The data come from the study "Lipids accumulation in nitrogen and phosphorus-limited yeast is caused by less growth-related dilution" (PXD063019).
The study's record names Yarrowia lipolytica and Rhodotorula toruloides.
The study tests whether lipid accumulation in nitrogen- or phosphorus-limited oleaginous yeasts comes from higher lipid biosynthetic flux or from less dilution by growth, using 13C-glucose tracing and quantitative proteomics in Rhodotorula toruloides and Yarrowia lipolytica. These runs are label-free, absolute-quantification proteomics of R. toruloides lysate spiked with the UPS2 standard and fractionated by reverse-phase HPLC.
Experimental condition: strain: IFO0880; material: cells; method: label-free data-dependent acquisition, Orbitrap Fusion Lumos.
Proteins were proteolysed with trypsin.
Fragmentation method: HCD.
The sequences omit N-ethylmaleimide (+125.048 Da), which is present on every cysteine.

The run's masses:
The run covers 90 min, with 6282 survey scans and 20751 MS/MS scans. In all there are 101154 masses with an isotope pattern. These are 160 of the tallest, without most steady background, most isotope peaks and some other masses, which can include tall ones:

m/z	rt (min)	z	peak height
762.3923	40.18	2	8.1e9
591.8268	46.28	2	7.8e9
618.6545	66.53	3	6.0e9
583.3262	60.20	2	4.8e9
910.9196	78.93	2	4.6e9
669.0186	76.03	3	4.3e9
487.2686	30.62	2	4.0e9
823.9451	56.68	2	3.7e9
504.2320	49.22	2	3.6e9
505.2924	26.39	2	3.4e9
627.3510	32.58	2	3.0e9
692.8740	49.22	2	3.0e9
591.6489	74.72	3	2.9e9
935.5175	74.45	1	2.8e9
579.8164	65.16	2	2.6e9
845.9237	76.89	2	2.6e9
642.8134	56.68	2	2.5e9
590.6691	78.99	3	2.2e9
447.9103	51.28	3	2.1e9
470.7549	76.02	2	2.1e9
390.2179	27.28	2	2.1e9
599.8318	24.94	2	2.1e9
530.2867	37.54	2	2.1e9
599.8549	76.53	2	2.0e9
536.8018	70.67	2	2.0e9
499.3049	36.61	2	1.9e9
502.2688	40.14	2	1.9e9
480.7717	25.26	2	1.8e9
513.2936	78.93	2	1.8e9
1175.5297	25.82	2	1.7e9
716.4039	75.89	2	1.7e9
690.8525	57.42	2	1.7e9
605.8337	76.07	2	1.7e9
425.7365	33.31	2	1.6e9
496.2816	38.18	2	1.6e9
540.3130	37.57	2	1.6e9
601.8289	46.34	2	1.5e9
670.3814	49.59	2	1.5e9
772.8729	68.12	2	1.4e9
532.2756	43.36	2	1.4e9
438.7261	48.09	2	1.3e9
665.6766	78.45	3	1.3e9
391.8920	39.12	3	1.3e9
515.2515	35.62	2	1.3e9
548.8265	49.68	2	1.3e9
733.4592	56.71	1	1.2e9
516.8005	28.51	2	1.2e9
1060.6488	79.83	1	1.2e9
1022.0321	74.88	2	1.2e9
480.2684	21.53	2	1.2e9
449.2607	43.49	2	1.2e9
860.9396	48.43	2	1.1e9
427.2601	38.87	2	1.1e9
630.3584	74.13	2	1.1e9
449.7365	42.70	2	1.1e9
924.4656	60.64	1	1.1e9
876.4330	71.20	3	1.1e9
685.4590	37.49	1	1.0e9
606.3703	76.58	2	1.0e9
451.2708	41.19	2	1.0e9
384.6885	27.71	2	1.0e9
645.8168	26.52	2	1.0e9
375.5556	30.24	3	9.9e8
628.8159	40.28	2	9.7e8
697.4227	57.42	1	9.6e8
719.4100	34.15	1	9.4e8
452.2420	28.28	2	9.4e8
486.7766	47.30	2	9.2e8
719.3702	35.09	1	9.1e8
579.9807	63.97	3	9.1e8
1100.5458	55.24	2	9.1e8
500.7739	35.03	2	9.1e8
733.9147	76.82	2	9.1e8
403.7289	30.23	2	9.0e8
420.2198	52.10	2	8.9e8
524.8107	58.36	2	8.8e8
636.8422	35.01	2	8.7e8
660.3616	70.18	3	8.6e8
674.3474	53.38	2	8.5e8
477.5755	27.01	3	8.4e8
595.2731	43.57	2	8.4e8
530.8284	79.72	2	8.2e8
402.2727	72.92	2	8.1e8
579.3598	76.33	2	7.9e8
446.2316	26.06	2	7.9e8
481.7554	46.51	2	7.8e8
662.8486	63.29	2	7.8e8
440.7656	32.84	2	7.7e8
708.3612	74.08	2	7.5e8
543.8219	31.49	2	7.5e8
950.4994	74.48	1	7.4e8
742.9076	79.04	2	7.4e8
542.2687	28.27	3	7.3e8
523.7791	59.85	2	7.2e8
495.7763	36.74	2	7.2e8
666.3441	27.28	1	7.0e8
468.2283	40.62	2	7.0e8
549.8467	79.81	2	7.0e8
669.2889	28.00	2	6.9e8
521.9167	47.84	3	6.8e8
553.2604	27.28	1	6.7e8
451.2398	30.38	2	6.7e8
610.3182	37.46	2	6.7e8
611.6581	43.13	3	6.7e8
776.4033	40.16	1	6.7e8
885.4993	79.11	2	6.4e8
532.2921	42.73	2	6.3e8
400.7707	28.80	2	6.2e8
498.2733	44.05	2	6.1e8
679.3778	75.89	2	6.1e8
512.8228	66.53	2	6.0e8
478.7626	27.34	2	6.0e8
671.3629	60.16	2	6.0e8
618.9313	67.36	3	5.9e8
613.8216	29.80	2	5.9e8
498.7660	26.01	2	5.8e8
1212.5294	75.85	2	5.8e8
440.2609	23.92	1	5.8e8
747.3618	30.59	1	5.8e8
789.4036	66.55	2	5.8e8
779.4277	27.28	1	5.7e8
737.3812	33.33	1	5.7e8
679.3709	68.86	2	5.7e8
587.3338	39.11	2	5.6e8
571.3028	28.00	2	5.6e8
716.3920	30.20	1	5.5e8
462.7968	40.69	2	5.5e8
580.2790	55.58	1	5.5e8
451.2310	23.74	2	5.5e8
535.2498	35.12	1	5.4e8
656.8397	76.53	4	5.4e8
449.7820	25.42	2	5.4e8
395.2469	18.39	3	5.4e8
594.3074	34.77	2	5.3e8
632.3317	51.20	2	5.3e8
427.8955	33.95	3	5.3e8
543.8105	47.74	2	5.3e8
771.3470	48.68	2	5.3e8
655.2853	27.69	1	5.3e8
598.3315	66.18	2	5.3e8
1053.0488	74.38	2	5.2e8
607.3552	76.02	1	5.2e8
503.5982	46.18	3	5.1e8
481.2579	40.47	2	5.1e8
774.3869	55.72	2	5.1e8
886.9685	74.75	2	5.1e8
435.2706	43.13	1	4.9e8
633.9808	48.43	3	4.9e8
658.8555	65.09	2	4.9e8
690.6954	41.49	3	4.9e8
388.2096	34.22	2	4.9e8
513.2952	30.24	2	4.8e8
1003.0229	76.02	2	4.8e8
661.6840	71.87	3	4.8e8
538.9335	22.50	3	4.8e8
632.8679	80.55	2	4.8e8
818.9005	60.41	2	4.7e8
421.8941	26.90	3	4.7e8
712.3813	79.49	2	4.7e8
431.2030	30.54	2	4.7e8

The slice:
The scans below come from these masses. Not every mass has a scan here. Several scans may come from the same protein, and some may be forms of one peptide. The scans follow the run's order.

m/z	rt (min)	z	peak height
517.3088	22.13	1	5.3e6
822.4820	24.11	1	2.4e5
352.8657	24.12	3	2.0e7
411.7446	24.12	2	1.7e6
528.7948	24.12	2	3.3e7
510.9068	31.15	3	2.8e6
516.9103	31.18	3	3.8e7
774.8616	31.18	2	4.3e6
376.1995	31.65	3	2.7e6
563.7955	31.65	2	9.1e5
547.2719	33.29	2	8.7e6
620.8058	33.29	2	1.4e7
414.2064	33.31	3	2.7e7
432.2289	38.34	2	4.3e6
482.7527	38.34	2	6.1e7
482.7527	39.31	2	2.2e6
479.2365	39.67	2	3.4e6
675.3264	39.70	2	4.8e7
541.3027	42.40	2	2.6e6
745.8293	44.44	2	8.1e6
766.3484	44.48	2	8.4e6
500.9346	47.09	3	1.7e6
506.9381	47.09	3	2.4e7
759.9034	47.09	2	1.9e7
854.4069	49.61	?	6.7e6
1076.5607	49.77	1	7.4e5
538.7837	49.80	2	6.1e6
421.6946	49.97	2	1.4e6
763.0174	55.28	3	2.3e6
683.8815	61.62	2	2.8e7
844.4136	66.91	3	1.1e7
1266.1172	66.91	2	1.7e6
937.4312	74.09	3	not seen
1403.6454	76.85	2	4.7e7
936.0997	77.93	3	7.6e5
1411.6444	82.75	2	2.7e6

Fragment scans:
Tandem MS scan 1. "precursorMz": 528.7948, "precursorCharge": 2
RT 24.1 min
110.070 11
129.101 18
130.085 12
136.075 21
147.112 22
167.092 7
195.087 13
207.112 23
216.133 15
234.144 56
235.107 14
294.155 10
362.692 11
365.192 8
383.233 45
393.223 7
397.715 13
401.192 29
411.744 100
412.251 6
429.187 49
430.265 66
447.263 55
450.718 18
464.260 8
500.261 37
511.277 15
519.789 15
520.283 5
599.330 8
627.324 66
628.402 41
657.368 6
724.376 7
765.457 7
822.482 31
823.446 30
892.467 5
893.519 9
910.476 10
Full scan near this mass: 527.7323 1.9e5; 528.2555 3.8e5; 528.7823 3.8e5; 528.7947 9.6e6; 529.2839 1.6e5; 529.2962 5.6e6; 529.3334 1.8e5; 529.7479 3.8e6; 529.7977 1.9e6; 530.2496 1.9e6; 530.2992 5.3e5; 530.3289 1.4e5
Fragment annotation: 110.07 = imm(H); 129.10 = y1-18; 130.09 = y1-17; 136.08 = imm(Y); 147.11 = y1; 167.09 = internal GH-28; 195.09 = internal GH; 207.11 = a2; 216.13 = y2-18; 234.14 = y2; 235.11 = b2; 294.16 = internal GHV; 362.69 = b7^2; 365.19 = internal AGHV; 383.23 = y7^2; 393.22 = internal GHVV; 401.19 = a4; 411.74 = y8^2; 412.25 = y4-18; 429.19 = b4; 430.27 = y4; 447.26 = y9^2; 519.79 = prec-18^2; 520.28 = prec-17^2; 599.33 = a6; 627.32 = b6; 628.40 = y6; 724.38 = b7; 765.46 = y7; 822.48 = y8; 823.45 = b8; 892.47 = b9-18; 893.52 = y9; 910.48 = b9
Proposed peptide: YAGHVVPVSK
Confidence: near certain
Next best: none

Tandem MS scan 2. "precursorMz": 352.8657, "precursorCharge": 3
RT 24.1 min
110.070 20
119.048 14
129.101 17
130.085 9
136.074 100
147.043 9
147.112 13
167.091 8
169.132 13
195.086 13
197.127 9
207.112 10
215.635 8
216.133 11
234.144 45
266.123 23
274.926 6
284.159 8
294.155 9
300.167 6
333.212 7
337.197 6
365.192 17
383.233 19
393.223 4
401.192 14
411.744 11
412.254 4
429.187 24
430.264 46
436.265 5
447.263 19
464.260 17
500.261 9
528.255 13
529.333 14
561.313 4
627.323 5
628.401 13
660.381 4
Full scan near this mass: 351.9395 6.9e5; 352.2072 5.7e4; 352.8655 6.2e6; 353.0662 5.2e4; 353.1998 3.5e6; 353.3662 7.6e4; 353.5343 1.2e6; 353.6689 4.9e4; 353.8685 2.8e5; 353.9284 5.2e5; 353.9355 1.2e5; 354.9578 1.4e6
The same neutral mass as scan 1, in a different charge state and at about the same time. Recurring here: that scan's b6, y1, y2, y4, y6, y7^2, y8^2 and y9^2.
Fragment annotation: 110.07 = imm(H); 129.10 = y1-18; 130.09 = y1-17; 136.07 = imm(Y); 147.11 = y1; 167.09 = internal GH-28; 169.13 = internal VP-28; 195.09 = internal GH; 197.13 = internal VP; 207.11 = a2; 215.64 = y4^2; 216.13 = y2-18; 234.14 = y2; 266.12 = internal AGH; 284.16 = internal PVS; 294.16 = internal GHV; 333.21 = y3; 365.19 = internal AGHV; 383.23 = y7^2; 393.22 = internal GHVV; 401.19 = a4; 411.74 = y8^2; 412.25 = y4-18; 429.19 = b4; 430.26 = y4; 447.26 = y9^2; 500.26 = a5; 528.26 = b5; 529.33 = y5; 627.32 = b6; 628.40 = y6
Proposed peptide: YAGHVVPVSK
Confidence: near certain
Next best: none

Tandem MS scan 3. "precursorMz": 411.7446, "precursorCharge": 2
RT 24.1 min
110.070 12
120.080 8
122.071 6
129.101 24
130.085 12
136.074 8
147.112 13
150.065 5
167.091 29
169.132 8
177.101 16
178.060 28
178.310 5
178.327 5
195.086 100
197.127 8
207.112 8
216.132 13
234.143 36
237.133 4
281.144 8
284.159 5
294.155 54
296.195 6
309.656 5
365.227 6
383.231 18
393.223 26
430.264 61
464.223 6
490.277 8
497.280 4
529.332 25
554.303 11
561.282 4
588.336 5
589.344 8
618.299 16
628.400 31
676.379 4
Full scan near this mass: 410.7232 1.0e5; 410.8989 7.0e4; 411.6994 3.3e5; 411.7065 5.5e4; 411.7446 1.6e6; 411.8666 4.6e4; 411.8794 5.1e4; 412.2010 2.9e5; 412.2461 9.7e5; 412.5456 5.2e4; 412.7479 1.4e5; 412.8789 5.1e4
Compared with scan 1, the neutral mass is about 234.10 Da lighter. The two peak together, so the shorter may have broken off the longer in the ion source. Recurring here: scan 1's y1, y2, y4, y6 and y7^2. Shifted by that mass: that scan's b4 to 195.09 (b2 here), b6 to 393.22 (b4 here), b7 to 490.28 (b5 here), b8 to 589.34 (b6 here), b9 to 676.38 (b7 here).
Fragment annotation: 110.07 = imm(H); 129.10 = y1-18; 130.09 = y1-17; 147.11 = y1; 167.09 = a2; 169.13 = internal VP-28; 195.09 = b2; 197.13 = internal VP; 216.13 = y2-18; 234.14 = y2; 237.13 = internal HV; 284.16 = internal PVS; 294.16 = b3; 296.20 = internal VVP; 365.23 = a4; 383.23 = y7^2; 393.22 = b4; 430.26 = y4; 490.28 = b5; 529.33 = y5; 589.34 = b6; 628.40 = y6; 676.38 = b7
Proposed peptide: GHVVPVSK
Confidence: near certain
Next best: none

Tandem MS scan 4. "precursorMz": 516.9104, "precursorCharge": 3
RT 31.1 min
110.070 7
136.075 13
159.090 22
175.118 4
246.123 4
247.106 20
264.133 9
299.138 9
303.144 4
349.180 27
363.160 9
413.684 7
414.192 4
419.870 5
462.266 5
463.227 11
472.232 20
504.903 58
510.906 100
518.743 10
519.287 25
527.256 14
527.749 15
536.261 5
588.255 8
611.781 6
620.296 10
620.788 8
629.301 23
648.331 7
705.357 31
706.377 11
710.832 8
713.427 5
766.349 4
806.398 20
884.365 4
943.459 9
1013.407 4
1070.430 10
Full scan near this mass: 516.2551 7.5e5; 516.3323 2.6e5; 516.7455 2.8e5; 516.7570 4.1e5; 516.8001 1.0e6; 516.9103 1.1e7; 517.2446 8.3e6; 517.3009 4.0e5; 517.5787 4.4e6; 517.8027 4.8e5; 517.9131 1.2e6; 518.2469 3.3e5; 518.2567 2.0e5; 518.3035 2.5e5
Fragment annotation: 110.07 = imm(H); 136.08 = imm(Y); 159.09 = imm(W); 175.12 = y1; 264.13 = a2; 349.18 = y3; 363.16 = b5-18^2; 413.68 = b6-18^2; 419.87 = y11^3; 462.27 = y4; 463.23 = y9-18^2; 472.23 = y9^2; 510.91 = prec-18^3; 519.29 = y5; 527.26 = y10-18^2; 527.75 = y10-17^2; 536.26 = y10^2; 588.26 = b4-18; 620.30 = y11-18^2; 620.79 = y11-17^2; 629.30 = y11^2; 648.33 = y6; 705.36 = y7; 710.83 = y12^2; 806.40 = y8; 884.37 = b7-17; 943.46 = y9; 1013.41 = b8-17; 1070.43 = b9-17
Proposed peptide: QYWQHTGEGISSR
Confidence: near certain
Next best: none

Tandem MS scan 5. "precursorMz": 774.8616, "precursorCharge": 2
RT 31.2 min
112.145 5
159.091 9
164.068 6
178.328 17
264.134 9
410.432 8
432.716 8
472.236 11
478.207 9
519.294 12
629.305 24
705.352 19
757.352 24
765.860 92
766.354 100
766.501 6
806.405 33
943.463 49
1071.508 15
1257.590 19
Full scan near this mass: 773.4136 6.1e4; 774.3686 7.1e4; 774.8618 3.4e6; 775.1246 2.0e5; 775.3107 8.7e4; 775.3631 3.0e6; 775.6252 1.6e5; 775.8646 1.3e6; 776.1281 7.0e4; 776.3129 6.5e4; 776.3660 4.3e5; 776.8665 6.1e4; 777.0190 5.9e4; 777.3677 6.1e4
Same neutral mass as scan 4, in a different charge state and at about the same time. The peaks in common include scan 4's y5, y7, y8, y9, y9^2 and y11^2.
Fragment annotation: 159.09 = imm(W); 264.13 = a2; 472.24 = y9^2; 478.21 = b3; 519.29 = y5; 629.31 = y11^2; 705.35 = y7; 765.86 = prec-18^2; 766.35 = prec-17^2; 806.41 = y8; 943.46 = y9; 1071.51 = y10; 1257.59 = y11
Proposed peptide: QYWQHTGEGISSR
Confidence: near certain
Next best: none

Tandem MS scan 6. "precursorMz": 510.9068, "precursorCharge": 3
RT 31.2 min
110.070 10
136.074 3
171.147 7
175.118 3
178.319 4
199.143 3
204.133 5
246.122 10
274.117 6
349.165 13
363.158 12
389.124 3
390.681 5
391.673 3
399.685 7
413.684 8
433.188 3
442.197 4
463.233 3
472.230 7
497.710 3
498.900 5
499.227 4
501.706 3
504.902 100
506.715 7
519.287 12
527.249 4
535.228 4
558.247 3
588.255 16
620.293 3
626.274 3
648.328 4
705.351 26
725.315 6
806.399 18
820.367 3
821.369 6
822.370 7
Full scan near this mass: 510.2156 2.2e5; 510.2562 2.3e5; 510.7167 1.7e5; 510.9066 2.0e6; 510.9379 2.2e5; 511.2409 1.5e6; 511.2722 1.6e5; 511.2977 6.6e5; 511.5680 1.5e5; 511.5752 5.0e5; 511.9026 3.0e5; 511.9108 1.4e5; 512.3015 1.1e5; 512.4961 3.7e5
Fragment annotation: none made
Proposed peptide: no peptide assigned

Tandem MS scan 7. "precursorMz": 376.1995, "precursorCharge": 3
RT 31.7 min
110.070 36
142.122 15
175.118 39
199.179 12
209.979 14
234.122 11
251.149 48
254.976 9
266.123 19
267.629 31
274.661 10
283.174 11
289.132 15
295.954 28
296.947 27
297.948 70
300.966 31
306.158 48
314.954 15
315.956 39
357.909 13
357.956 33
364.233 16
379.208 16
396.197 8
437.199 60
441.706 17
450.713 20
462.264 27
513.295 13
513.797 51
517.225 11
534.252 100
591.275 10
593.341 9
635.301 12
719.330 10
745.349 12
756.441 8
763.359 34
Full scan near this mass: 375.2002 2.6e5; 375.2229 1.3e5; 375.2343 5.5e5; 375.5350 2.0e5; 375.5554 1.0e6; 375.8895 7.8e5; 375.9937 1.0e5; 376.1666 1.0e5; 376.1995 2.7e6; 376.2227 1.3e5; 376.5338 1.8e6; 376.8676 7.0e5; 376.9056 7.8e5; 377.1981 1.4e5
Fragment annotation: 110.07 = imm(H); 175.12 = y1; 199.18 = a2; 251.15 = internal LH; 266.12 = internal HQ; 267.63 = y4^2; 289.13 = y2-17; 306.16 = y2; 364.23 = b3; 379.21 = internal LHQ; 437.20 = y3; 441.71 = y7-18^2; 450.71 = y7^2; 517.23 = y4-17; 534.25 = y4; 593.34 = b5; 635.30 = y5; 745.35 = y6-18; 763.36 = y6
Proposed peptide: LLHQTPMMR
Confidence: toss-up
Next best: LIHQTPMMR [toss-up]

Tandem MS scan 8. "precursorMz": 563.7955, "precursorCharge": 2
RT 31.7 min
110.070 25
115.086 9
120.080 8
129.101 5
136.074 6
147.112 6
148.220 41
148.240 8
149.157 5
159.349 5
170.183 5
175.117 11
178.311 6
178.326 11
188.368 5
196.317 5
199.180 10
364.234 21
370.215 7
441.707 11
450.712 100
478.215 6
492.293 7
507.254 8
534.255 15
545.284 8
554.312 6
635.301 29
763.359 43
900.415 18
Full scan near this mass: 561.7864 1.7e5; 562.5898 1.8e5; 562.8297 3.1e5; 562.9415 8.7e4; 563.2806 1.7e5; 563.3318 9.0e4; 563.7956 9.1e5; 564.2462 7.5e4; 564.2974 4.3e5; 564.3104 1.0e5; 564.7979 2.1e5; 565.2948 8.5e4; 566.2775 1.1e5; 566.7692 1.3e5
Fragment annotation: 110.07 = imm(H); 175.12 = y1; 199.18 = a2; 364.23 = b3; 441.71 = y7-18^2; 450.71 = y7^2; 492.29 = b4; 507.25 = y8^2; 534.26 = y4; 635.30 = y5; 763.36 = y6; 900.42 = y7
Proposed peptide: LLHQTPMMR
Confidence: toss-up
Next best: LIHQTPMMR [toss-up]

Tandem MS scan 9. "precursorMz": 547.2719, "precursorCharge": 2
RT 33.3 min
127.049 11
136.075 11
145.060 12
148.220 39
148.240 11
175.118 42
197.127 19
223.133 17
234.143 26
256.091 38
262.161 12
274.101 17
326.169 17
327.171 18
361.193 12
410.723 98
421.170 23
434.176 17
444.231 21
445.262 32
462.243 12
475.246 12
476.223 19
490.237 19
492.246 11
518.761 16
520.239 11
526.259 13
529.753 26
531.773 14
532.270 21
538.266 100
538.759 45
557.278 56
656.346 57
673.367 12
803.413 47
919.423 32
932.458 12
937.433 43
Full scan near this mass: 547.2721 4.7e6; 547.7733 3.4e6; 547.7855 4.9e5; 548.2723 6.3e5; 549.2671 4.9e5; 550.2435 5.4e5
Fragment annotation: 127.05 = b2-18; 145.06 = b2; 175.12 = y1; 256.09 = b3-18; 274.10 = b3; 410.72 = y6^2; 421.17 = b4; 445.26 = y3; 475.25 = y7^2; 492.25 = a5; 518.76 = y8^2; 520.24 = b5; 538.27 = prec-18^2; 538.76 = prec-17^2; 557.28 = y4-17; 656.35 = y5-17; 673.37 = y5; 803.41 = y6-17; 919.42 = b8; 932.46 = y7-17
Proposed peptide: GSEFVENRR
Confidence: near certain
Next best: none

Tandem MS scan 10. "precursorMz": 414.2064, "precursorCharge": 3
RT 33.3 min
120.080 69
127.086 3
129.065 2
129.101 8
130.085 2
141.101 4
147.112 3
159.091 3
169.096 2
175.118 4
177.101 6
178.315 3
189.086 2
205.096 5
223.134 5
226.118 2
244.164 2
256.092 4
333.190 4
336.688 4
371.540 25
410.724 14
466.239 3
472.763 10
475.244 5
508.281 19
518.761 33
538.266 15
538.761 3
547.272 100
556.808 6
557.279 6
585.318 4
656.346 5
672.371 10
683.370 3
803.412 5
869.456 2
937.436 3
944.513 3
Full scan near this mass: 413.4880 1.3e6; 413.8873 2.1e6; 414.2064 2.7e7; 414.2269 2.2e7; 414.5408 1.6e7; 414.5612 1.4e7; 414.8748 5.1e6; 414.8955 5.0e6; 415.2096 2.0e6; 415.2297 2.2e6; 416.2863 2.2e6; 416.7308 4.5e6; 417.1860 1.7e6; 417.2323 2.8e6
Against scan 9, the neutral mass is about 147.07 Da heavier. The two peak together, so the shorter may have broken off the longer in the ion source. Recurring here: that scan's y1, y6^2, y7^2 and y8^2.
Fragment annotation: 120.08 = imm(F); 175.12 = y1; 177.10 = a2; 205.10 = b2; 223.13 = y3^2; 410.72 = y6^2; 466.24 = y7-18^2; 475.24 = y7^2; 518.76 = y8^2; 538.27 = y9-18^2; 538.76 = y9-17^2; 547.27 = y9^2; 557.28 = y4-17; 656.35 = y5-17; 803.41 = y6-17
Proposed peptide: FGSEFVENRR
Confidence: near certain
Next best: none

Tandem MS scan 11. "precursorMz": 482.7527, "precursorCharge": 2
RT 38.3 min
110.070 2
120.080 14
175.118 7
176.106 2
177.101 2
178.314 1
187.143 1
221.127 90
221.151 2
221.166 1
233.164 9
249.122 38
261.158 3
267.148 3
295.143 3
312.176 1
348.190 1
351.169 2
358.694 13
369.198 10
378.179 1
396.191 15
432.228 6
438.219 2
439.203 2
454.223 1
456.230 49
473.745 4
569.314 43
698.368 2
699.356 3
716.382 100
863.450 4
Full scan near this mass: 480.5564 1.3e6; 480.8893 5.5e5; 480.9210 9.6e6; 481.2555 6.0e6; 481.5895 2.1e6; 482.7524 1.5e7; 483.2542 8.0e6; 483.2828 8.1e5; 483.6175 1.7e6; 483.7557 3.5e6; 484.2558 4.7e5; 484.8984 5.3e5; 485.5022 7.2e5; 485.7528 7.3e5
Fragment annotation: 110.07 = imm(H); 120.08 = imm(F); 175.12 = y1; 221.13 = a2; 233.16 = internal FI-28; 249.12 = b2; 261.16 = internal FI; 267.15 = internal FF-28; 295.14 = internal FF; 312.18 = y2; 348.19 = internal FIS; 358.69 = y6^2; 369.20 = y3; 378.18 = b3-18; 396.19 = b3; 432.23 = y7^2; 438.22 = y4-18; 439.20 = y4-17; 456.23 = y4; 473.75 = prec-18^2; 569.31 = y5; 698.37 = y6-18; 699.36 = y6-17; 716.38 = y6; 863.45 = y7
Proposed peptide: TFFISGHR
Confidence: near certain
Next best: none

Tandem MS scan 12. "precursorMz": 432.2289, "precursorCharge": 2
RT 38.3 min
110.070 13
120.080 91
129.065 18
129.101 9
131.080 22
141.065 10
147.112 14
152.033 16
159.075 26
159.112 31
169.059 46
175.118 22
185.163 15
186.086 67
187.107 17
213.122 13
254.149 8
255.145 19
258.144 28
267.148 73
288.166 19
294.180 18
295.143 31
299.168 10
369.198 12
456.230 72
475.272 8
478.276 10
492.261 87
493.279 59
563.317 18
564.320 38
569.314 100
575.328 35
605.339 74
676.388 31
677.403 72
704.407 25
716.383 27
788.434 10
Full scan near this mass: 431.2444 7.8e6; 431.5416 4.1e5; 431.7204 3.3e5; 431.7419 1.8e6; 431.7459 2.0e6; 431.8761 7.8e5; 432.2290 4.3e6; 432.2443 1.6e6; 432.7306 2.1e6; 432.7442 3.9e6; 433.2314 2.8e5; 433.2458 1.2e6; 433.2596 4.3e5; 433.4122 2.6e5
Compared with scan 11, the neutral mass is about 101.05 Da lighter. The two peak together, so the shorter may have broken off the longer in the ion source. Recurring here: scan 11's y1, y3, y4, y5 and y6. Shifted by that mass: scan 11's b3 to 295.14 (b2 here).
Fragment annotation: 110.07 = imm(H); 120.08 = imm(F); 175.12 = y1; 258.14 = internal ISG; 267.15 = a2; 295.14 = b2; 369.20 = y3; 456.23 = y4; 569.31 = y5; 716.38 = y6
Proposed peptide: FFISGHR
Confidence: near certain
Next best: none

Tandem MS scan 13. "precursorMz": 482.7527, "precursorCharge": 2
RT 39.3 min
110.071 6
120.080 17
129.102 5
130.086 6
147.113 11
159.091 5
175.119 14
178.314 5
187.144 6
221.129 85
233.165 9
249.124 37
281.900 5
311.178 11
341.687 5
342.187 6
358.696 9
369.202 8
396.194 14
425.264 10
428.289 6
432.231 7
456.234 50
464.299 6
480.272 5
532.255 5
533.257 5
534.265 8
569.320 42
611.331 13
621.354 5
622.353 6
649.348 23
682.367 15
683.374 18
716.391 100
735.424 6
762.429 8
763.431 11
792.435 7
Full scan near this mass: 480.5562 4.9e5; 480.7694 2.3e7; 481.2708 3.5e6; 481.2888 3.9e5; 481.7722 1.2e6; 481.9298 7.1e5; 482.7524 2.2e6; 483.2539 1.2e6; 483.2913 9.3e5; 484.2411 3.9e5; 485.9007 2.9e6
The same precursor as scan 11. The peaks in common include scan 11's b3, y1, y3, y4, y5, y6, y6^2 and y7^2.
Fragment annotation: 110.07 = imm(H); 120.08 = imm(F); 175.12 = y1; 221.13 = a2; 249.12 = b2; 358.70 = y6^2; 369.20 = y3; 396.19 = b3; 432.23 = y7^2; 456.23 = y4; 569.32 = y5; 716.39 = y6
Proposed peptide: TFFISGHR
Confidence: near certain
Next best: none

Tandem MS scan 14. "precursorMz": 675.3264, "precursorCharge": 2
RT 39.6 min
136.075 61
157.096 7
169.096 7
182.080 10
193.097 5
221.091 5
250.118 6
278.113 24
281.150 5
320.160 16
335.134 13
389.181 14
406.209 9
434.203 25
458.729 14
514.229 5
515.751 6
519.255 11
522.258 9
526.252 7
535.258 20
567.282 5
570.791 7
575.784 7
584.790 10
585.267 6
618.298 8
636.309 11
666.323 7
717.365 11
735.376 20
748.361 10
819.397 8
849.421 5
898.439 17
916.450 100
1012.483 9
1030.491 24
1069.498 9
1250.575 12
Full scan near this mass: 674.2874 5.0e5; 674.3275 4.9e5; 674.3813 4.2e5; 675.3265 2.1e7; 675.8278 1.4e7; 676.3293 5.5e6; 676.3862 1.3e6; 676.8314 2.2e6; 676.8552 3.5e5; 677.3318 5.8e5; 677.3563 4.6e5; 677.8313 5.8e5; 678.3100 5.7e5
Fragment annotation: 136.08 = imm(Y); 157.10 = b2; 169.10 = internal PA; 182.08 = y1; 193.10 = internal GY-28; 221.09 = internal GY; 250.12 = internal YN-28; 278.11 = internal YN; 281.15 = y2; 320.16 = b3; 335.13 = internal GYN; 406.21 = a4; 434.20 = b4; 458.73 = y8^2; 514.23 = b5-17; 515.75 = y9^2; 519.26 = y4; 526.25 = b10-18^2; 535.26 = b10^2; 575.78 = b11-18^2; 584.79 = b11^2; 585.27 = b6-17; 636.31 = internal PATQHT; 666.32 = prec-18^2; 748.36 = y6; 819.40 = y7; 898.44 = y8-18; 916.45 = y8; 1012.48 = y9-18; 1030.49 = y9; 1069.50 = b10; 1250.58 = y11
Proposed peptide: VGYNPATQHTVY
Confidence: near certain
Next best: none

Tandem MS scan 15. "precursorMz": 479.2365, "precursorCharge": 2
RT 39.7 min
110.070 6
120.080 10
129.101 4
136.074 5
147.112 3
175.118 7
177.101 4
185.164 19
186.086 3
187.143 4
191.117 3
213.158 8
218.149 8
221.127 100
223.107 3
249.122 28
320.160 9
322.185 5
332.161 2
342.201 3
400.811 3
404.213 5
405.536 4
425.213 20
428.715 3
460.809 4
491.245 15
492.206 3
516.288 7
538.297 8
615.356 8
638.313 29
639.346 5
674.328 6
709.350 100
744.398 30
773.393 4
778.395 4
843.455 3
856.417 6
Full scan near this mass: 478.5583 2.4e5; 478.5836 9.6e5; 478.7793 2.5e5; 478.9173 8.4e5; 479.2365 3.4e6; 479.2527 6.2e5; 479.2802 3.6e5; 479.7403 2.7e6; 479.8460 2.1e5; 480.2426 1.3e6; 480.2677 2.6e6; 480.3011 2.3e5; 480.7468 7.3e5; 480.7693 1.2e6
Fragment annotation: 120.08 = imm(F); 129.10 = y1-18; 147.11 = y1; 218.15 = y2; 221.13 = a2; 249.12 = b2; 320.16 = b3; 404.21 = y4; 428.72 = y8^2; 491.25 = y5; 638.31 = y6; 709.35 = y7; 856.42 = y8
Proposed peptide: TFAFSGEAK
Confidence: near certain
Next best: none

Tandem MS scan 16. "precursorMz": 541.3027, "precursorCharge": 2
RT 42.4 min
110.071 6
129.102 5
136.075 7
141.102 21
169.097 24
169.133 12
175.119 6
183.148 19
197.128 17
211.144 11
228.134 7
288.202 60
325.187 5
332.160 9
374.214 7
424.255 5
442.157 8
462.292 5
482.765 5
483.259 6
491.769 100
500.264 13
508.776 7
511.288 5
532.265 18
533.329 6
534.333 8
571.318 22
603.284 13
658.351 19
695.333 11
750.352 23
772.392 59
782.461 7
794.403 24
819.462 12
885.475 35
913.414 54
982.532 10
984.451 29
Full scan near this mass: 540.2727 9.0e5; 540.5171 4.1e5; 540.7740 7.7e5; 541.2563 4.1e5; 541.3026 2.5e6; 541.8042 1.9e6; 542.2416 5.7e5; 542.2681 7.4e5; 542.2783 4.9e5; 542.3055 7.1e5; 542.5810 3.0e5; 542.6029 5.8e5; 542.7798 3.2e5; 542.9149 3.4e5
Fragment annotation: 141.10 = internal PA-28; 169.10 = internal PA; 169.13 = a2; 175.12 = y1; 183.15 = internal PI-28; 197.13 = b2; 211.14 = internal PI; 228.13 = internal IN; 288.20 = y2; 325.19 = internal PIN; 424.26 = b4; 482.77 = y9-18^2; 483.26 = y9-17^2; 491.77 = y9^2; 511.29 = b5; 571.32 = y5; 658.35 = y6; 772.39 = y7; 794.40 = b8; 885.48 = y8; 982.53 = y9
Proposed peptide: VPINSPADLR
Confidence: near certain
Next best: none

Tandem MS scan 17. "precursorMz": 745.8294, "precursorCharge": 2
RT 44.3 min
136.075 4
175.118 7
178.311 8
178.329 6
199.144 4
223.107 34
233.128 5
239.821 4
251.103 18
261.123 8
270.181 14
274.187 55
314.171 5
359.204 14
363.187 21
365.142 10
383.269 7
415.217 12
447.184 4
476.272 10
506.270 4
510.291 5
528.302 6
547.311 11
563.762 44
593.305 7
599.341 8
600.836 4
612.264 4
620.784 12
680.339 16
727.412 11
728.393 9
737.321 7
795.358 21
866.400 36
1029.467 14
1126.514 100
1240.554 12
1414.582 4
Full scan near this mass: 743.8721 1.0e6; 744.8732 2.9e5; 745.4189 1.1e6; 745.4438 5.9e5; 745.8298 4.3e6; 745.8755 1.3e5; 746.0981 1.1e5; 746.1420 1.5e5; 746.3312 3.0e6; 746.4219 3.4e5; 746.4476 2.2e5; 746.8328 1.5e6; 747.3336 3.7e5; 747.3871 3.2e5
Fragment annotation: 136.08 = imm(Y); 175.12 = y1; 223.11 = a2; 233.13 = internal PY-28; 251.10 = b2; 261.12 = internal PY; 359.20 = y3; 365.14 = b3; 447.18 = internal PYAD; 506.27 = y4; 563.76 = y10^2; 593.31 = y5; 612.26 = y11-17^2; 620.78 = y11^2; 680.34 = y6; 737.32 = prec-17^2; 795.36 = y7; 866.40 = y8; 1029.47 = y9; 1126.51 = y10; 1240.55 = y11
Proposed peptide: SYNPYADSSFPSR
Confidence: near certain
Next best: none

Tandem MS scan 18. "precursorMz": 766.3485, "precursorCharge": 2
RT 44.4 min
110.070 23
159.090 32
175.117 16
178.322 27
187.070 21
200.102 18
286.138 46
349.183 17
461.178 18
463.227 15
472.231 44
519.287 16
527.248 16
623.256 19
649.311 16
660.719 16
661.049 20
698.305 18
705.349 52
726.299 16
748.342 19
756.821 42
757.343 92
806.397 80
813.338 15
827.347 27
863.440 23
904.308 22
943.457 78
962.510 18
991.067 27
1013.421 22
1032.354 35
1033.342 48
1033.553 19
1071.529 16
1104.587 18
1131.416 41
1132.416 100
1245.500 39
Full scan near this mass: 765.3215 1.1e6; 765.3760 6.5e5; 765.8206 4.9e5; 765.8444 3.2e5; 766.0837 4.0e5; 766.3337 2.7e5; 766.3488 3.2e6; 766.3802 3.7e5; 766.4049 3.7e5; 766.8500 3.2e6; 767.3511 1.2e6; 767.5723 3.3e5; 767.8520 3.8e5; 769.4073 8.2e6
Relative to scan 5, the neutral mass is about 17.03 Da lighter. The peaks in common include scan 5's y5, y7, y8, y9, y9^2 and y10. Shifted by that mass: that scan's b3 to 461.18.
Fragment annotation: 110.07 = imm(H); 159.09 = imm(W); 175.12 = y1; 187.07 = internal GE; 349.18 = y3; 461.18 = b3; 463.23 = y9-18^2; 472.23 = y9^2; 519.29 = y5; 698.31 = a5; 705.35 = y7; 726.30 = b5; 757.34 = prec-18^2; 806.40 = y8; 827.35 = b6; 943.46 = y9; 1013.42 = b8; 1071.53 = y10
Proposed peptide: [Gln->pyro-Glu]-QYWQHTGEGISSR
Confidence: near certain
Next best: none

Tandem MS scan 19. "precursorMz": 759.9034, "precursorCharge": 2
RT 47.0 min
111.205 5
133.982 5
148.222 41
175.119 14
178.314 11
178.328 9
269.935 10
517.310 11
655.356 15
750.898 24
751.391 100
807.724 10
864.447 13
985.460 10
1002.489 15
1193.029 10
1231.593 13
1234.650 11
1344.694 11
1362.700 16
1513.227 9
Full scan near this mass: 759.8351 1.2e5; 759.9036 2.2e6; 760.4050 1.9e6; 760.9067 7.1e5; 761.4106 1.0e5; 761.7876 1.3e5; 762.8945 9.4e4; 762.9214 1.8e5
Fragment annotation: 175.12 = y1; 517.31 = y4; 655.36 = b5; 750.90 = prec-18^2; 751.39 = prec-17^2; 864.45 = y7; 985.46 = b8-17; 1002.49 = b8; 1231.59 = b10; 1234.65 = y10; 1344.69 = b11; 1362.70 = y11
Proposed peptide: RQQLEAFETQLR
Confidence: near certain
Next best: none

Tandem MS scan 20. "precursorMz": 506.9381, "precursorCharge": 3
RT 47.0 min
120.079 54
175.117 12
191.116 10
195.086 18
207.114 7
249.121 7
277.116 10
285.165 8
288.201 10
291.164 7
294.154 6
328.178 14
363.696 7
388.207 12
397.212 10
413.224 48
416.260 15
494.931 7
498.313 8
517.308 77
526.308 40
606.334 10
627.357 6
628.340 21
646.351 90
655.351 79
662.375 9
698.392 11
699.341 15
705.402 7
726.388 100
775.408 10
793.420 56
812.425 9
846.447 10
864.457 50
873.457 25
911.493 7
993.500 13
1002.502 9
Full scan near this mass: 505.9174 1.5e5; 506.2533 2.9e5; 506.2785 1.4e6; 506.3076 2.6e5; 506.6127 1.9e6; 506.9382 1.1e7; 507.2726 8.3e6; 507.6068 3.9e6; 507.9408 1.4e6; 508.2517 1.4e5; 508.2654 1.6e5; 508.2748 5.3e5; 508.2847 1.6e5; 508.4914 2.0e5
Same neutral mass as scan 19, at another charge and at about the same time. The peaks in common include scan 19's b5, b8, y1, y4 and y7.
Fragment annotation: 120.08 = imm(F); 175.12 = y1; 207.11 = b3^2; 249.12 = internal FE-28; 277.12 = internal FE; 285.17 = b2; 288.20 = y2; 328.18 = b5^2; 363.70 = b6^2; 388.21 = y6-18^2; 397.21 = y6^2; 413.22 = b3; 416.26 = y3; 498.31 = a4; 517.31 = y4; 526.31 = b4; 627.36 = a5; 628.34 = y5-18; 646.35 = y5; 655.35 = b5; 698.39 = a6; 726.39 = b6; 775.41 = y6-18; 793.42 = y6; 846.45 = y7-18; 864.46 = y7; 873.46 = b7; 993.50 = y8; 1002.50 = b8
Proposed peptide: RQQLEAFETQLR
Confidence: near certain
Next best: none
Likely interfering peptide: GHVNVVVIGHVDSGK, 3+, precursor 506.28. Ions: 195.09 = b2; 291.16 = y3; 294.15 = b3; 606.33 = b6; 699.34 = y7; 705.40 = b7; 812.43 = y8; 911.49 = y9

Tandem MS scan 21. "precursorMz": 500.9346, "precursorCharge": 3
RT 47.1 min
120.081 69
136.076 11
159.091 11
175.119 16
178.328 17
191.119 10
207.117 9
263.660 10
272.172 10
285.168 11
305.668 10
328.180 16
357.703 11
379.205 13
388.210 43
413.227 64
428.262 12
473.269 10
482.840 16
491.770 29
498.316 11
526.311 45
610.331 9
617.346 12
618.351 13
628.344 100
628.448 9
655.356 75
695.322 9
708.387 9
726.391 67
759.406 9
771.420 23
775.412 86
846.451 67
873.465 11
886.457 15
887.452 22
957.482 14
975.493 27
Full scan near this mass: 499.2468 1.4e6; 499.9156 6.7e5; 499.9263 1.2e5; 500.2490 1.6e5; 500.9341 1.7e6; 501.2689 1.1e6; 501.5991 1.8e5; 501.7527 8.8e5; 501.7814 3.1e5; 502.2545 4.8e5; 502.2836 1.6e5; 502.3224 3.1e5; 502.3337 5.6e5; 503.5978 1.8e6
Relative to scan 19, the neutral mass is about 18.01 Da lighter. The peaks in common include scan 19's b5 and y1. Moved by the same mass: that scan's y7 to 846.45.
Fragment annotation: 120.08 = imm(F); 175.12 = y1; 207.12 = b3^2; 263.66 = b4^2; 285.17 = b2; 305.67 = y5-18^2; 328.18 = b5^2; 379.21 = y6-18^2; 388.21 = y6^2; 413.23 = b3; 498.32 = a4; 526.31 = b4; 610.33 = y5-18; 628.34 = y5; 655.36 = b5; 708.39 = b6-18; 726.39 = b6; 775.41 = y6; 846.45 = y7; 873.47 = b7; 957.48 = y8-18; 975.49 = y8
Proposed peptide: RQQLEAFET[Dehydrated]QLR
Confidence: toss-up
Next best: RQQLEAFE[Dehydrated]TQLR [long shot]

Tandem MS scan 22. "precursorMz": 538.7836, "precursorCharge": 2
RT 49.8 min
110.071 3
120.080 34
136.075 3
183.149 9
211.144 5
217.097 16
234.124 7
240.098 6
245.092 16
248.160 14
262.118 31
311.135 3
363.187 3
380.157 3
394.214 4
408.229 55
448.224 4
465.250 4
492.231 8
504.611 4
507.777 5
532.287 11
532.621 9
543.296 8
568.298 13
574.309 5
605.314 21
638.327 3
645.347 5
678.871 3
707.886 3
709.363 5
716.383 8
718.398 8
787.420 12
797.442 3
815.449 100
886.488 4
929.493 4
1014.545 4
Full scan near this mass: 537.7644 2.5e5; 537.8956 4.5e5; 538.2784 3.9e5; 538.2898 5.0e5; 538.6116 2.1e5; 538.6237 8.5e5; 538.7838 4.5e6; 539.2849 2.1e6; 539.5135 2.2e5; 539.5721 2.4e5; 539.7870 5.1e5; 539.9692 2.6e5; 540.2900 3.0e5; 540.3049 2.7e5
Fragment annotation: 120.08 = imm(F); 183.15 = internal PI-28; 211.14 = internal PI; 234.12 = a2; 245.09 = b2-17; 248.16 = y2; 262.12 = b2; 363.19 = y3; 408.23 = y7^2; 465.25 = y8^2; 492.23 = y4; 568.30 = internal PILQ[Deamidated]D; 605.31 = y5; 718.40 = y6; 797.44 = y7-18; 815.45 = y7; 929.49 = y8
Proposed peptide: FNPILQ[Deamidated]DTK
Confidence: near certain
Next best: none

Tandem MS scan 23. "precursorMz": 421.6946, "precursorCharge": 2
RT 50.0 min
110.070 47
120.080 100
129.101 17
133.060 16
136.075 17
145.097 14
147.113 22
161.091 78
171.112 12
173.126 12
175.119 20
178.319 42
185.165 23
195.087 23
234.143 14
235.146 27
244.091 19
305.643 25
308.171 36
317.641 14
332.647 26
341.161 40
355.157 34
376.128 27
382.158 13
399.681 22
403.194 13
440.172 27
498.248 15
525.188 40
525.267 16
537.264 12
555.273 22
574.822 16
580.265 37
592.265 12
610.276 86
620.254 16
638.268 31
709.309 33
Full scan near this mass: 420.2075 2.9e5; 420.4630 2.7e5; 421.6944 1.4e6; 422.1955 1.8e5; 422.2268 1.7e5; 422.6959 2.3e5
Fragment annotation: none made
Proposed peptide: unknown

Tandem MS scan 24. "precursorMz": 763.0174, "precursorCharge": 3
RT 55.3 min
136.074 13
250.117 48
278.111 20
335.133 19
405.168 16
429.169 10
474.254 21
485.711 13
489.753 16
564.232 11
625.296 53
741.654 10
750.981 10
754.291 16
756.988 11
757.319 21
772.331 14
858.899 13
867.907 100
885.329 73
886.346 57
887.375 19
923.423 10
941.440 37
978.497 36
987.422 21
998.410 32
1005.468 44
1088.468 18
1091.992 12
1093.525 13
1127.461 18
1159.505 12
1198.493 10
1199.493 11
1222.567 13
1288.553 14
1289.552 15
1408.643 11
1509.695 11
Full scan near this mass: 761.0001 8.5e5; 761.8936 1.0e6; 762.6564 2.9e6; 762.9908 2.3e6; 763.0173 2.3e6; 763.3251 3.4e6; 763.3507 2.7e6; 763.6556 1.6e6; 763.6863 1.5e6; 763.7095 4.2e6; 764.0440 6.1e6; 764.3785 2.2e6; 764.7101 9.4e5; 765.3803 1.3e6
Fragment annotation: 136.07 = imm(Y); 250.12 = a2; 278.11 = b2; 335.13 = b3; 474.25 = y4; 489.75 = y9^2; 858.90 = y15-18^2; 867.91 = y15^2; 941.44 = y16^2; 978.50 = y9; 1005.47 = y18^2; 1093.53 = y10; 1222.57 = y11; 1408.64 = y12; 1509.70 = y13
Proposed peptide: NYGAFPQTWEDPAAQHPETK
Confidence: near certain
Next best: none

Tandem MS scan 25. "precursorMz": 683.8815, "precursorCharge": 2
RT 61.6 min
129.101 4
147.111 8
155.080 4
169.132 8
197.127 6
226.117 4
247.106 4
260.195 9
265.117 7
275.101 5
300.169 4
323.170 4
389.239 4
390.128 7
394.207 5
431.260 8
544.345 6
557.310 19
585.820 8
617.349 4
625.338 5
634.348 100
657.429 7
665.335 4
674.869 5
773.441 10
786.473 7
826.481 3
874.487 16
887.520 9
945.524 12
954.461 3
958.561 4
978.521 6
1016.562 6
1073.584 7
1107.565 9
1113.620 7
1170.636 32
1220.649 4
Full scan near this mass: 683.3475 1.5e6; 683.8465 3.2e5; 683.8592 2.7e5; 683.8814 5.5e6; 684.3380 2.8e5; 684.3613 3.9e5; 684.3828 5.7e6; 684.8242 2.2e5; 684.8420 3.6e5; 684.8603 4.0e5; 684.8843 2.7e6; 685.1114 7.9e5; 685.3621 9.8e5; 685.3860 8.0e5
Fragment annotation: 129.10 = y1-18; 147.11 = y1; 155.08 = internal PG; 169.13 = a2; 197.13 = b2; 226.12 = internal GPA; 260.20 = y2; 323.17 = internal PGPA; 389.24 = y3; 394.21 = internal PGPAA; 557.31 = y11^2; 585.82 = y12^2; 617.35 = y5; 625.34 = y13-18^2; 634.35 = y13^2; 773.44 = y7; 874.49 = y8; 945.52 = y9; 978.52 = b11; 1016.56 = y10; 1107.57 = b12; 1113.62 = y11; 1170.64 = y12; 1220.65 = b13
Proposed peptide: VPGPAATGVIDELK
Confidence: near certain
Next best: none

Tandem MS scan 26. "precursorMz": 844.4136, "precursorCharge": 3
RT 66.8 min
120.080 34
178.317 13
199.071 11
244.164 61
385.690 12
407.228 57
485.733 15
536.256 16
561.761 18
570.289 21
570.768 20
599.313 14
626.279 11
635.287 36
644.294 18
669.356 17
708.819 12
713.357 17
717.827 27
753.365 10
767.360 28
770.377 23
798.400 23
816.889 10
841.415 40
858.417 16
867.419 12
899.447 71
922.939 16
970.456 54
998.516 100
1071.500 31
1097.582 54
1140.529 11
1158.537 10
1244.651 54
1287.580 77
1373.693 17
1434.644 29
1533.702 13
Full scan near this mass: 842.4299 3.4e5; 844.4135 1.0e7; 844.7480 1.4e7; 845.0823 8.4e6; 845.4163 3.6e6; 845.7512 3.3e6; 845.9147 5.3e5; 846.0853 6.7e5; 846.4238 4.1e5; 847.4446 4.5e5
Fragment annotation: 120.08 = imm(F); 244.16 = y2; 385.69 = b7^2; 407.23 = y3; 485.73 = b9^2; 536.26 = b10^2; 570.29 = y4; 570.77 = b11-18^2; 599.31 = b5; 635.29 = b12-18^2; 644.29 = b12^2; 669.36 = y5; 708.82 = b13-18^2; 713.36 = b6; 717.83 = b13^2; 767.36 = b14^2; 770.38 = b7; 798.40 = y6; 816.89 = b15^2; 841.42 = b8; 858.42 = b16-18^2; 867.42 = b16^2; 899.45 = y7; 922.94 = b17-18^2; 970.46 = b9; 998.52 = y8; 1071.50 = b10; 1097.58 = y9; 1140.53 = b11-18; 1158.54 = b11; 1244.65 = y10; 1287.58 = b12; 1373.69 = y11; 1434.64 = b13; 1533.70 = b14
Proposed peptide: REELANGAETSEFVVTEVYYPK
Confidence: near certain
Next best: none

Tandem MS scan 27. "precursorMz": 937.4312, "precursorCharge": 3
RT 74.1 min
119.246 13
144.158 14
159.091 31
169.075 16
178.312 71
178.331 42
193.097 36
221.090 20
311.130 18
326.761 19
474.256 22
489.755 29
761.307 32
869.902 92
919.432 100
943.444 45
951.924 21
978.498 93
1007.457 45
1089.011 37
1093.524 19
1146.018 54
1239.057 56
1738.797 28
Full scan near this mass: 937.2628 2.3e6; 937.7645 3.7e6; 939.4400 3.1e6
Fragment annotation: 159.09 = imm(W); 193.10 = a2; 221.09 = b2; 474.26 = y4; 489.76 = y9^2; 761.31 = internal PQTW[Trp->Kynurenin]ED; 869.90 = y15^2; 943.44 = y16^2; 978.50 = y9; 1007.46 = y18^2; 1089.01 = y19^2; 1093.52 = y10; 1146.02 = y20^2; 1239.06 = y21^2; 1738.80 = y15
Proposed peptide: GYIWNYGAFPQTW[Trp->Kynurenin]EDPAAQHPETK
Confidence: long shot
Next best: none

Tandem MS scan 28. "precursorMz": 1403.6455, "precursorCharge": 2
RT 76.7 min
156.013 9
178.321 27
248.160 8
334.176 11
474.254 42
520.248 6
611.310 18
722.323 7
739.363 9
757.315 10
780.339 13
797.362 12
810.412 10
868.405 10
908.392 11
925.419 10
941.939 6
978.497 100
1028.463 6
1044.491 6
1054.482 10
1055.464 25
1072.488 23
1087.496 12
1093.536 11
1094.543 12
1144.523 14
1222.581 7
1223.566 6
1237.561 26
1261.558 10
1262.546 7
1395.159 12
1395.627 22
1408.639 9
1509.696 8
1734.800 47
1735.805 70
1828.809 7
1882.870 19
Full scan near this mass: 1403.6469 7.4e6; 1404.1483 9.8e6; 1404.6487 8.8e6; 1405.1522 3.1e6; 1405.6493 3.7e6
Relative to scan 24, the neutral mass is about 519.25 Da heavier. The peaks in common include scan 24's y4, y9, y10, y11, y12 and y13. Shifted by that mass: that scan's b2 to 797.36 (b6 here).
Fragment annotation: 248.16 = y2; 334.18 = b3; 474.25 = y4; 520.25 = b4; 611.31 = y5; 739.36 = y6; 757.32 = internal PQTWED; 780.34 = b6-17; 797.36 = b6; 810.41 = y7; 908.39 = b8-17; 925.42 = b8; 978.50 = y9; 1044.49 = a9; 1054.48 = b9-18; 1055.46 = b9-17; 1072.49 = b9; 1093.54 = y10; 1094.54 = y10 M+1; 1222.58 = y11; 1395.16 = prec-17^2; 1408.64 = y12; 1509.70 = y13; 1734.80 = y15; 1735.81 = y15 M+1; 1828.81 = b15
Proposed peptide: GYIWNYGAFPQTWEDPAAQHPETK
Confidence: near certain
Next best: none

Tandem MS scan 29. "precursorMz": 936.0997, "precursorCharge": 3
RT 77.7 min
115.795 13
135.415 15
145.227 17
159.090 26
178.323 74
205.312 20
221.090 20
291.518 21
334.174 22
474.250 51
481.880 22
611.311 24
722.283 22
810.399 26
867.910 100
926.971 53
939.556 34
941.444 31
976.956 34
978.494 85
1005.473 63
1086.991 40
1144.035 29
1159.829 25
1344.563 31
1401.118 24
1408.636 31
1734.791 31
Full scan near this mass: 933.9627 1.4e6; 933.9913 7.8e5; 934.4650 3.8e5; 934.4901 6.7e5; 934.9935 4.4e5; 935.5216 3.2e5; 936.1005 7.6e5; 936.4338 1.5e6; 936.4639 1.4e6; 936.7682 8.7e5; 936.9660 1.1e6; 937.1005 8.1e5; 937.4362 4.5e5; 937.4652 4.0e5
Same neutral mass as scan 28, in a different charge state. Recurring here: that scan's b3, y4, y5, y7, y9, y12 and y15.
Fragment annotation: 159.09 = imm(W); 221.09 = b2; 334.17 = b3; 474.25 = y4; 611.31 = y5; 810.40 = y7; 867.91 = y15^2; 941.44 = y16^2; 976.96 = y17^2; 978.49 = y9; 1005.47 = y18^2; 1086.99 = y19^2; 1144.04 = y20^2; 1408.64 = y12; 1734.79 = y15
Proposed peptide: GYIWNYGAFPQTWEDPAAQHPETK
Confidence: near certain
Next best: none

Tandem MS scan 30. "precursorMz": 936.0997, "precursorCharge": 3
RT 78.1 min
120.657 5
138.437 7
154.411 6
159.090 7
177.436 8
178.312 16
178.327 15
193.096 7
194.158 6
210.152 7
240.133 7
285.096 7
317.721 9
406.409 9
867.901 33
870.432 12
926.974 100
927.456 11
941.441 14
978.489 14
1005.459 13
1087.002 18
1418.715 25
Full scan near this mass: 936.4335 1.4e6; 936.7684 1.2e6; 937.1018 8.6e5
The same precursor as scan 29 and at about the same time. Recurring here: scan 29's y9, y15^2, y16^2, y18^2 and y19^2.
Fragment annotation: 159.09 = imm(W); 193.10 = a2; 240.13 = internal PAA; 867.90 = y15^2; 941.44 = y16^2; 978.49 = y9; 1005.46 = y18^2; 1087.00 = y19^2
Proposed peptide: GYIWNYGAFPQTWEDPAAQHPETK
Confidence: toss-up
Next best: none

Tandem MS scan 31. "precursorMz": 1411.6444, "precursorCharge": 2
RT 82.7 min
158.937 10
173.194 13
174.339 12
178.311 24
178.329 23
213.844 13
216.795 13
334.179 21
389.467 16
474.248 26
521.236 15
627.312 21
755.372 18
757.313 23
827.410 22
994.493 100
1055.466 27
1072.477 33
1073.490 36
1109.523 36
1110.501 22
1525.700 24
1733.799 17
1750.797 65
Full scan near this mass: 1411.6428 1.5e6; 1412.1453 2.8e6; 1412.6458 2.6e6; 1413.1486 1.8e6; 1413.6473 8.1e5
Fragment annotation: 334.18 = b3; 474.25 = y4; 627.31 = y5; 755.37 = y6; 757.31 = internal PQTWED; 994.49 = y9; 1055.47 = b9-17; 1072.48 = b9; 1073.49 = b9 M+1; 1109.52 = y10; 1525.70 = y13; 1733.80 = y15-17; 1750.80 = y15
Proposed peptide: GYIWNYGAFPQTWEDPAAQH[Oxidation]PETK
Confidence: toss-up
Next best: none

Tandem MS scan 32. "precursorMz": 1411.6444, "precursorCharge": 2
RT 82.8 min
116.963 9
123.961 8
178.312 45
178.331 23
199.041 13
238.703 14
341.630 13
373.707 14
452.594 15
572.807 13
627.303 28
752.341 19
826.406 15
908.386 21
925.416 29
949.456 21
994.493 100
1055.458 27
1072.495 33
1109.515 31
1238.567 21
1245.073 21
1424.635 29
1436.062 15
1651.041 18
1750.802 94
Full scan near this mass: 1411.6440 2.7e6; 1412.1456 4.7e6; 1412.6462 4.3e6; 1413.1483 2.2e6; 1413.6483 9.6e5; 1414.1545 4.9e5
Fragment annotation: 627.30 = y5; 826.41 = y7; 908.39 = b8-17; 925.42 = b8; 949.46 = y16^2; 994.49 = y9; 1055.46 = b9-17; 1072.50 = b9; 1109.52 = y10; 1238.57 = y11; 1245.07 = y21^2; 1424.64 = y12; 1750.80 = y15
Proposed peptide: GYIWNYGAFPQTWEDPAAQH[Oxidation]PETK
Confidence: long shot
Next best: none

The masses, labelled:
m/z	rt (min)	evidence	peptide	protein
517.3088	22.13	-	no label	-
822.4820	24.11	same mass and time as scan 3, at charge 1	GHVVPVSK	DNA-directed RNA polymerase (A0A0K3CPA8)
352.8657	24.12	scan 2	YAGHVVPVSK	DNA-directed RNA polymerase (A0A0K3CPA8)
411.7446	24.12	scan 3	GHVVPVSK	DNA-directed RNA polymerase (A0A0K3CPA8)
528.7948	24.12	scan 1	YAGHVVPVSK	DNA-directed RNA polymerase (A0A0K3CPA8)
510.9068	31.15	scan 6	no label	-
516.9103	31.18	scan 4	QYWQHTGEGISSR	Putative cystathionine gamma-synthase (A0A0K3CQE2)
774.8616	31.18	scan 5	QYWQHTGEGISSR	Putative cystathionine gamma-synthase (A0A0K3CQE2)
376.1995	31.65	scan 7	LLHQTPMMR (I or L uncertain)	DNA-directed RNA polymerase (A0A0K3CPA8)
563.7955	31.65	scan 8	LLHQTPMMR (I or L uncertain)	DNA-directed RNA polymerase (A0A0K3CPA8)
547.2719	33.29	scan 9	GSEFVENRR	BY PROTMAP: gi|472584912|gb|EMS22487.1| vacuolar protein sorting-associated protein VPS5 [Rhodosporidium toruloides NP11] gi|647400952|emb|CDR46828.1| RHTO0S13e02322g1_1 [Rhodosporidium toruloides] (A0A0K3CVC8)
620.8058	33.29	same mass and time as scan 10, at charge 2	FGSEFVENRR	BY PROTMAP: gi|472584912|gb|EMS22487.1| vacuolar protein sorting-associated protein VPS5 [Rhodosporidium toruloides NP11] gi|647400952|emb|CDR46828.1| RHTO0S13e02322g1_1 [Rhodosporidium toruloides] (A0A0K3CVC8)
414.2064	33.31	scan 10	FGSEFVENRR	BY PROTMAP: gi|472584912|gb|EMS22487.1| vacuolar protein sorting-associated protein VPS5 [Rhodosporidium toruloides NP11] gi|647400952|emb|CDR46828.1| RHTO0S13e02322g1_1 [Rhodosporidium toruloides] (A0A0K3CVC8)
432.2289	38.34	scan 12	FFISGHR	a variant or close relative of Inorganic pyrophosphatase (A0A2T0A5B7)
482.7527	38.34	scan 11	TFFISGHR	a variant or close relative of Inorganic pyrophosphatase (A0A2T0A5B7)
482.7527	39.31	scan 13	TFFISGHR	a variant or close relative of Inorganic pyrophosphatase (A0A2T0A5B7)
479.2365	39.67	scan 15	TFAFSGEAK	Inorganic pyrophosphatase (A0A2T0A5B7)
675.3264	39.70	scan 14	VGYNPATQHTVY	BY PROTMAP: gi|472584912|gb|EMS22487.1| vacuolar protein sorting-associated protein VPS5 [Rhodosporidium toruloides NP11] gi|647400952|emb|CDR46828.1| RHTO0S13e02322g1_1 [Rhodosporidium toruloides] (A0A0K3CVC8)
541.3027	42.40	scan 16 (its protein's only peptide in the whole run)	VPINSPADLR	CLASP N-terminal domain-containing protein (A0A0K3C7R7) (rests on one peptide)
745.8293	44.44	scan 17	SYNPYADSSFPSR	BY PROTMAP: gi|472584912|gb|EMS22487.1| vacuolar protein sorting-associated protein VPS5 [Rhodosporidium toruloides NP11] gi|647400952|emb|CDR46828.1| RHTO0S13e02322g1_1 [Rhodosporidium toruloides] (A0A0K3CVC8)
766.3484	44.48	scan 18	[Gln->pyro-Glu]-QYWQHTGEGISSR	Putative cystathionine gamma-synthase (A0A0K3CQE2)
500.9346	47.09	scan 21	RQQLEAFET[Dehydrated]QLR (site uncertain)	BY PROTMAP: gi|472584912|gb|EMS22487.1| vacuolar protein sorting-associated protein VPS5 [Rhodosporidium toruloides NP11] gi|647400952|emb|CDR46828.1| RHTO0S13e02322g1_1 [Rhodosporidium toruloides] (A0A0K3CVC8)
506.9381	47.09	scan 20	RQQLEAFETQLR	BY PROTMAP: gi|472584912|gb|EMS22487.1| vacuolar protein sorting-associated protein VPS5 [Rhodosporidium toruloides NP11] gi|647400952|emb|CDR46828.1| RHTO0S13e02322g1_1 [Rhodosporidium toruloides] (A0A0K3CVC8)
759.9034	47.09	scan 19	RQQLEAFETQLR	BY PROTMAP: gi|472584912|gb|EMS22487.1| vacuolar protein sorting-associated protein VPS5 [Rhodosporidium toruloides NP11] gi|647400952|emb|CDR46828.1| RHTO0S13e02322g1_1 [Rhodosporidium toruloides] (A0A0K3CVC8)
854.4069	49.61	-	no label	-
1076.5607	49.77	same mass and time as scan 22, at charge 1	FNPILQ[Deamidated]DTK	Inorganic pyrophosphatase (A0A2T0A5B7)
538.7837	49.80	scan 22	FNPILQ[Deamidated]DTK	Inorganic pyrophosphatase (A0A2T0A5B7)
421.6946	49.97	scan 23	no label	-
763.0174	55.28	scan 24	NYGAFPQTWEDPAAQHPETK	Inorganic pyrophosphatase (A0A2T0A5B7)
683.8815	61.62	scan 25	VPGPAATGVIDELK	Putative cystathionine gamma-synthase (A0A0K3CQE2)
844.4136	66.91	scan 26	REELANGAETSEFVVTEVYYPK	Putative cystathionine gamma-synthase (A0A0K3CQE2)
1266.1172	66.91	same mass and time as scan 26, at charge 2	REELANGAETSEFVVTEVYYPK	Putative cystathionine gamma-synthase (A0A0K3CQE2)
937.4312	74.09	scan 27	GYIWNYGAFPQTW[Trp->Kynurenin]EDPAAQHPETK (only a guess)	Inorganic pyrophosphatase (A0A2T0A5B7), if the peptide is right
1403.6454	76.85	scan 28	GYIWNYGAFPQTWEDPAAQHPETK	Inorganic pyrophosphatase (A0A2T0A5B7)
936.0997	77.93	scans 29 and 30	GYIWNYGAFPQTWEDPAAQHPETK	Inorganic pyrophosphatase (A0A2T0A5B7)
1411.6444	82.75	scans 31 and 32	GYIWNYGAFPQTWEDPAAQH[Oxidation]PETK (only a guess)	Inorganic pyrophosphatase (A0A2T0A5B7), if the peptide is right

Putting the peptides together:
- Scans 1, 2, 3, 7 and 8: 3 peptides of DNA-directed RNA polymerase (FGENESH: predicted gene_13.228, A0A0K3CPA8). These scans cover residues 648-656 and 1204-1213 of its 1343 residues.
- Scans 4, 5, 18, 25 and 26: 3 peptides of Putative cystathionine gamma-synthase (FGENESH: predicted gene_16.105, A0A0K3CQE2). These scans cover residues 153-165 and 615-650 of its 774 residues.
- Scans 9, 10, 14, 17, 19, 20 and 21: 5 peptides of BY PROTMAP: gi|472584912|gb|EMS22487.1| vacuolar protein sorting-associated protein VPS5 [Rhodosporidium toruloides NP11] gi|647400952|emb|CDR46828.1| RHTO0S13e02322g1_1 [Rhodosporidium toruloides] (FGENESH: predicted gene_16.153, A0A0K3CVC8). These scans cover residues 161-173, 551-562, 615-624 and 697-708 of its 941 residues.
- Scans 11, 12, 13, 15, 22, 24, 28 and 29: 6 peptides of Inorganic pyrophosphatase (AAT19DRAFT_15879, A0A2T0A5B7) or of its close relatives. Scans 27, 30, 31 and 32 may belong here too.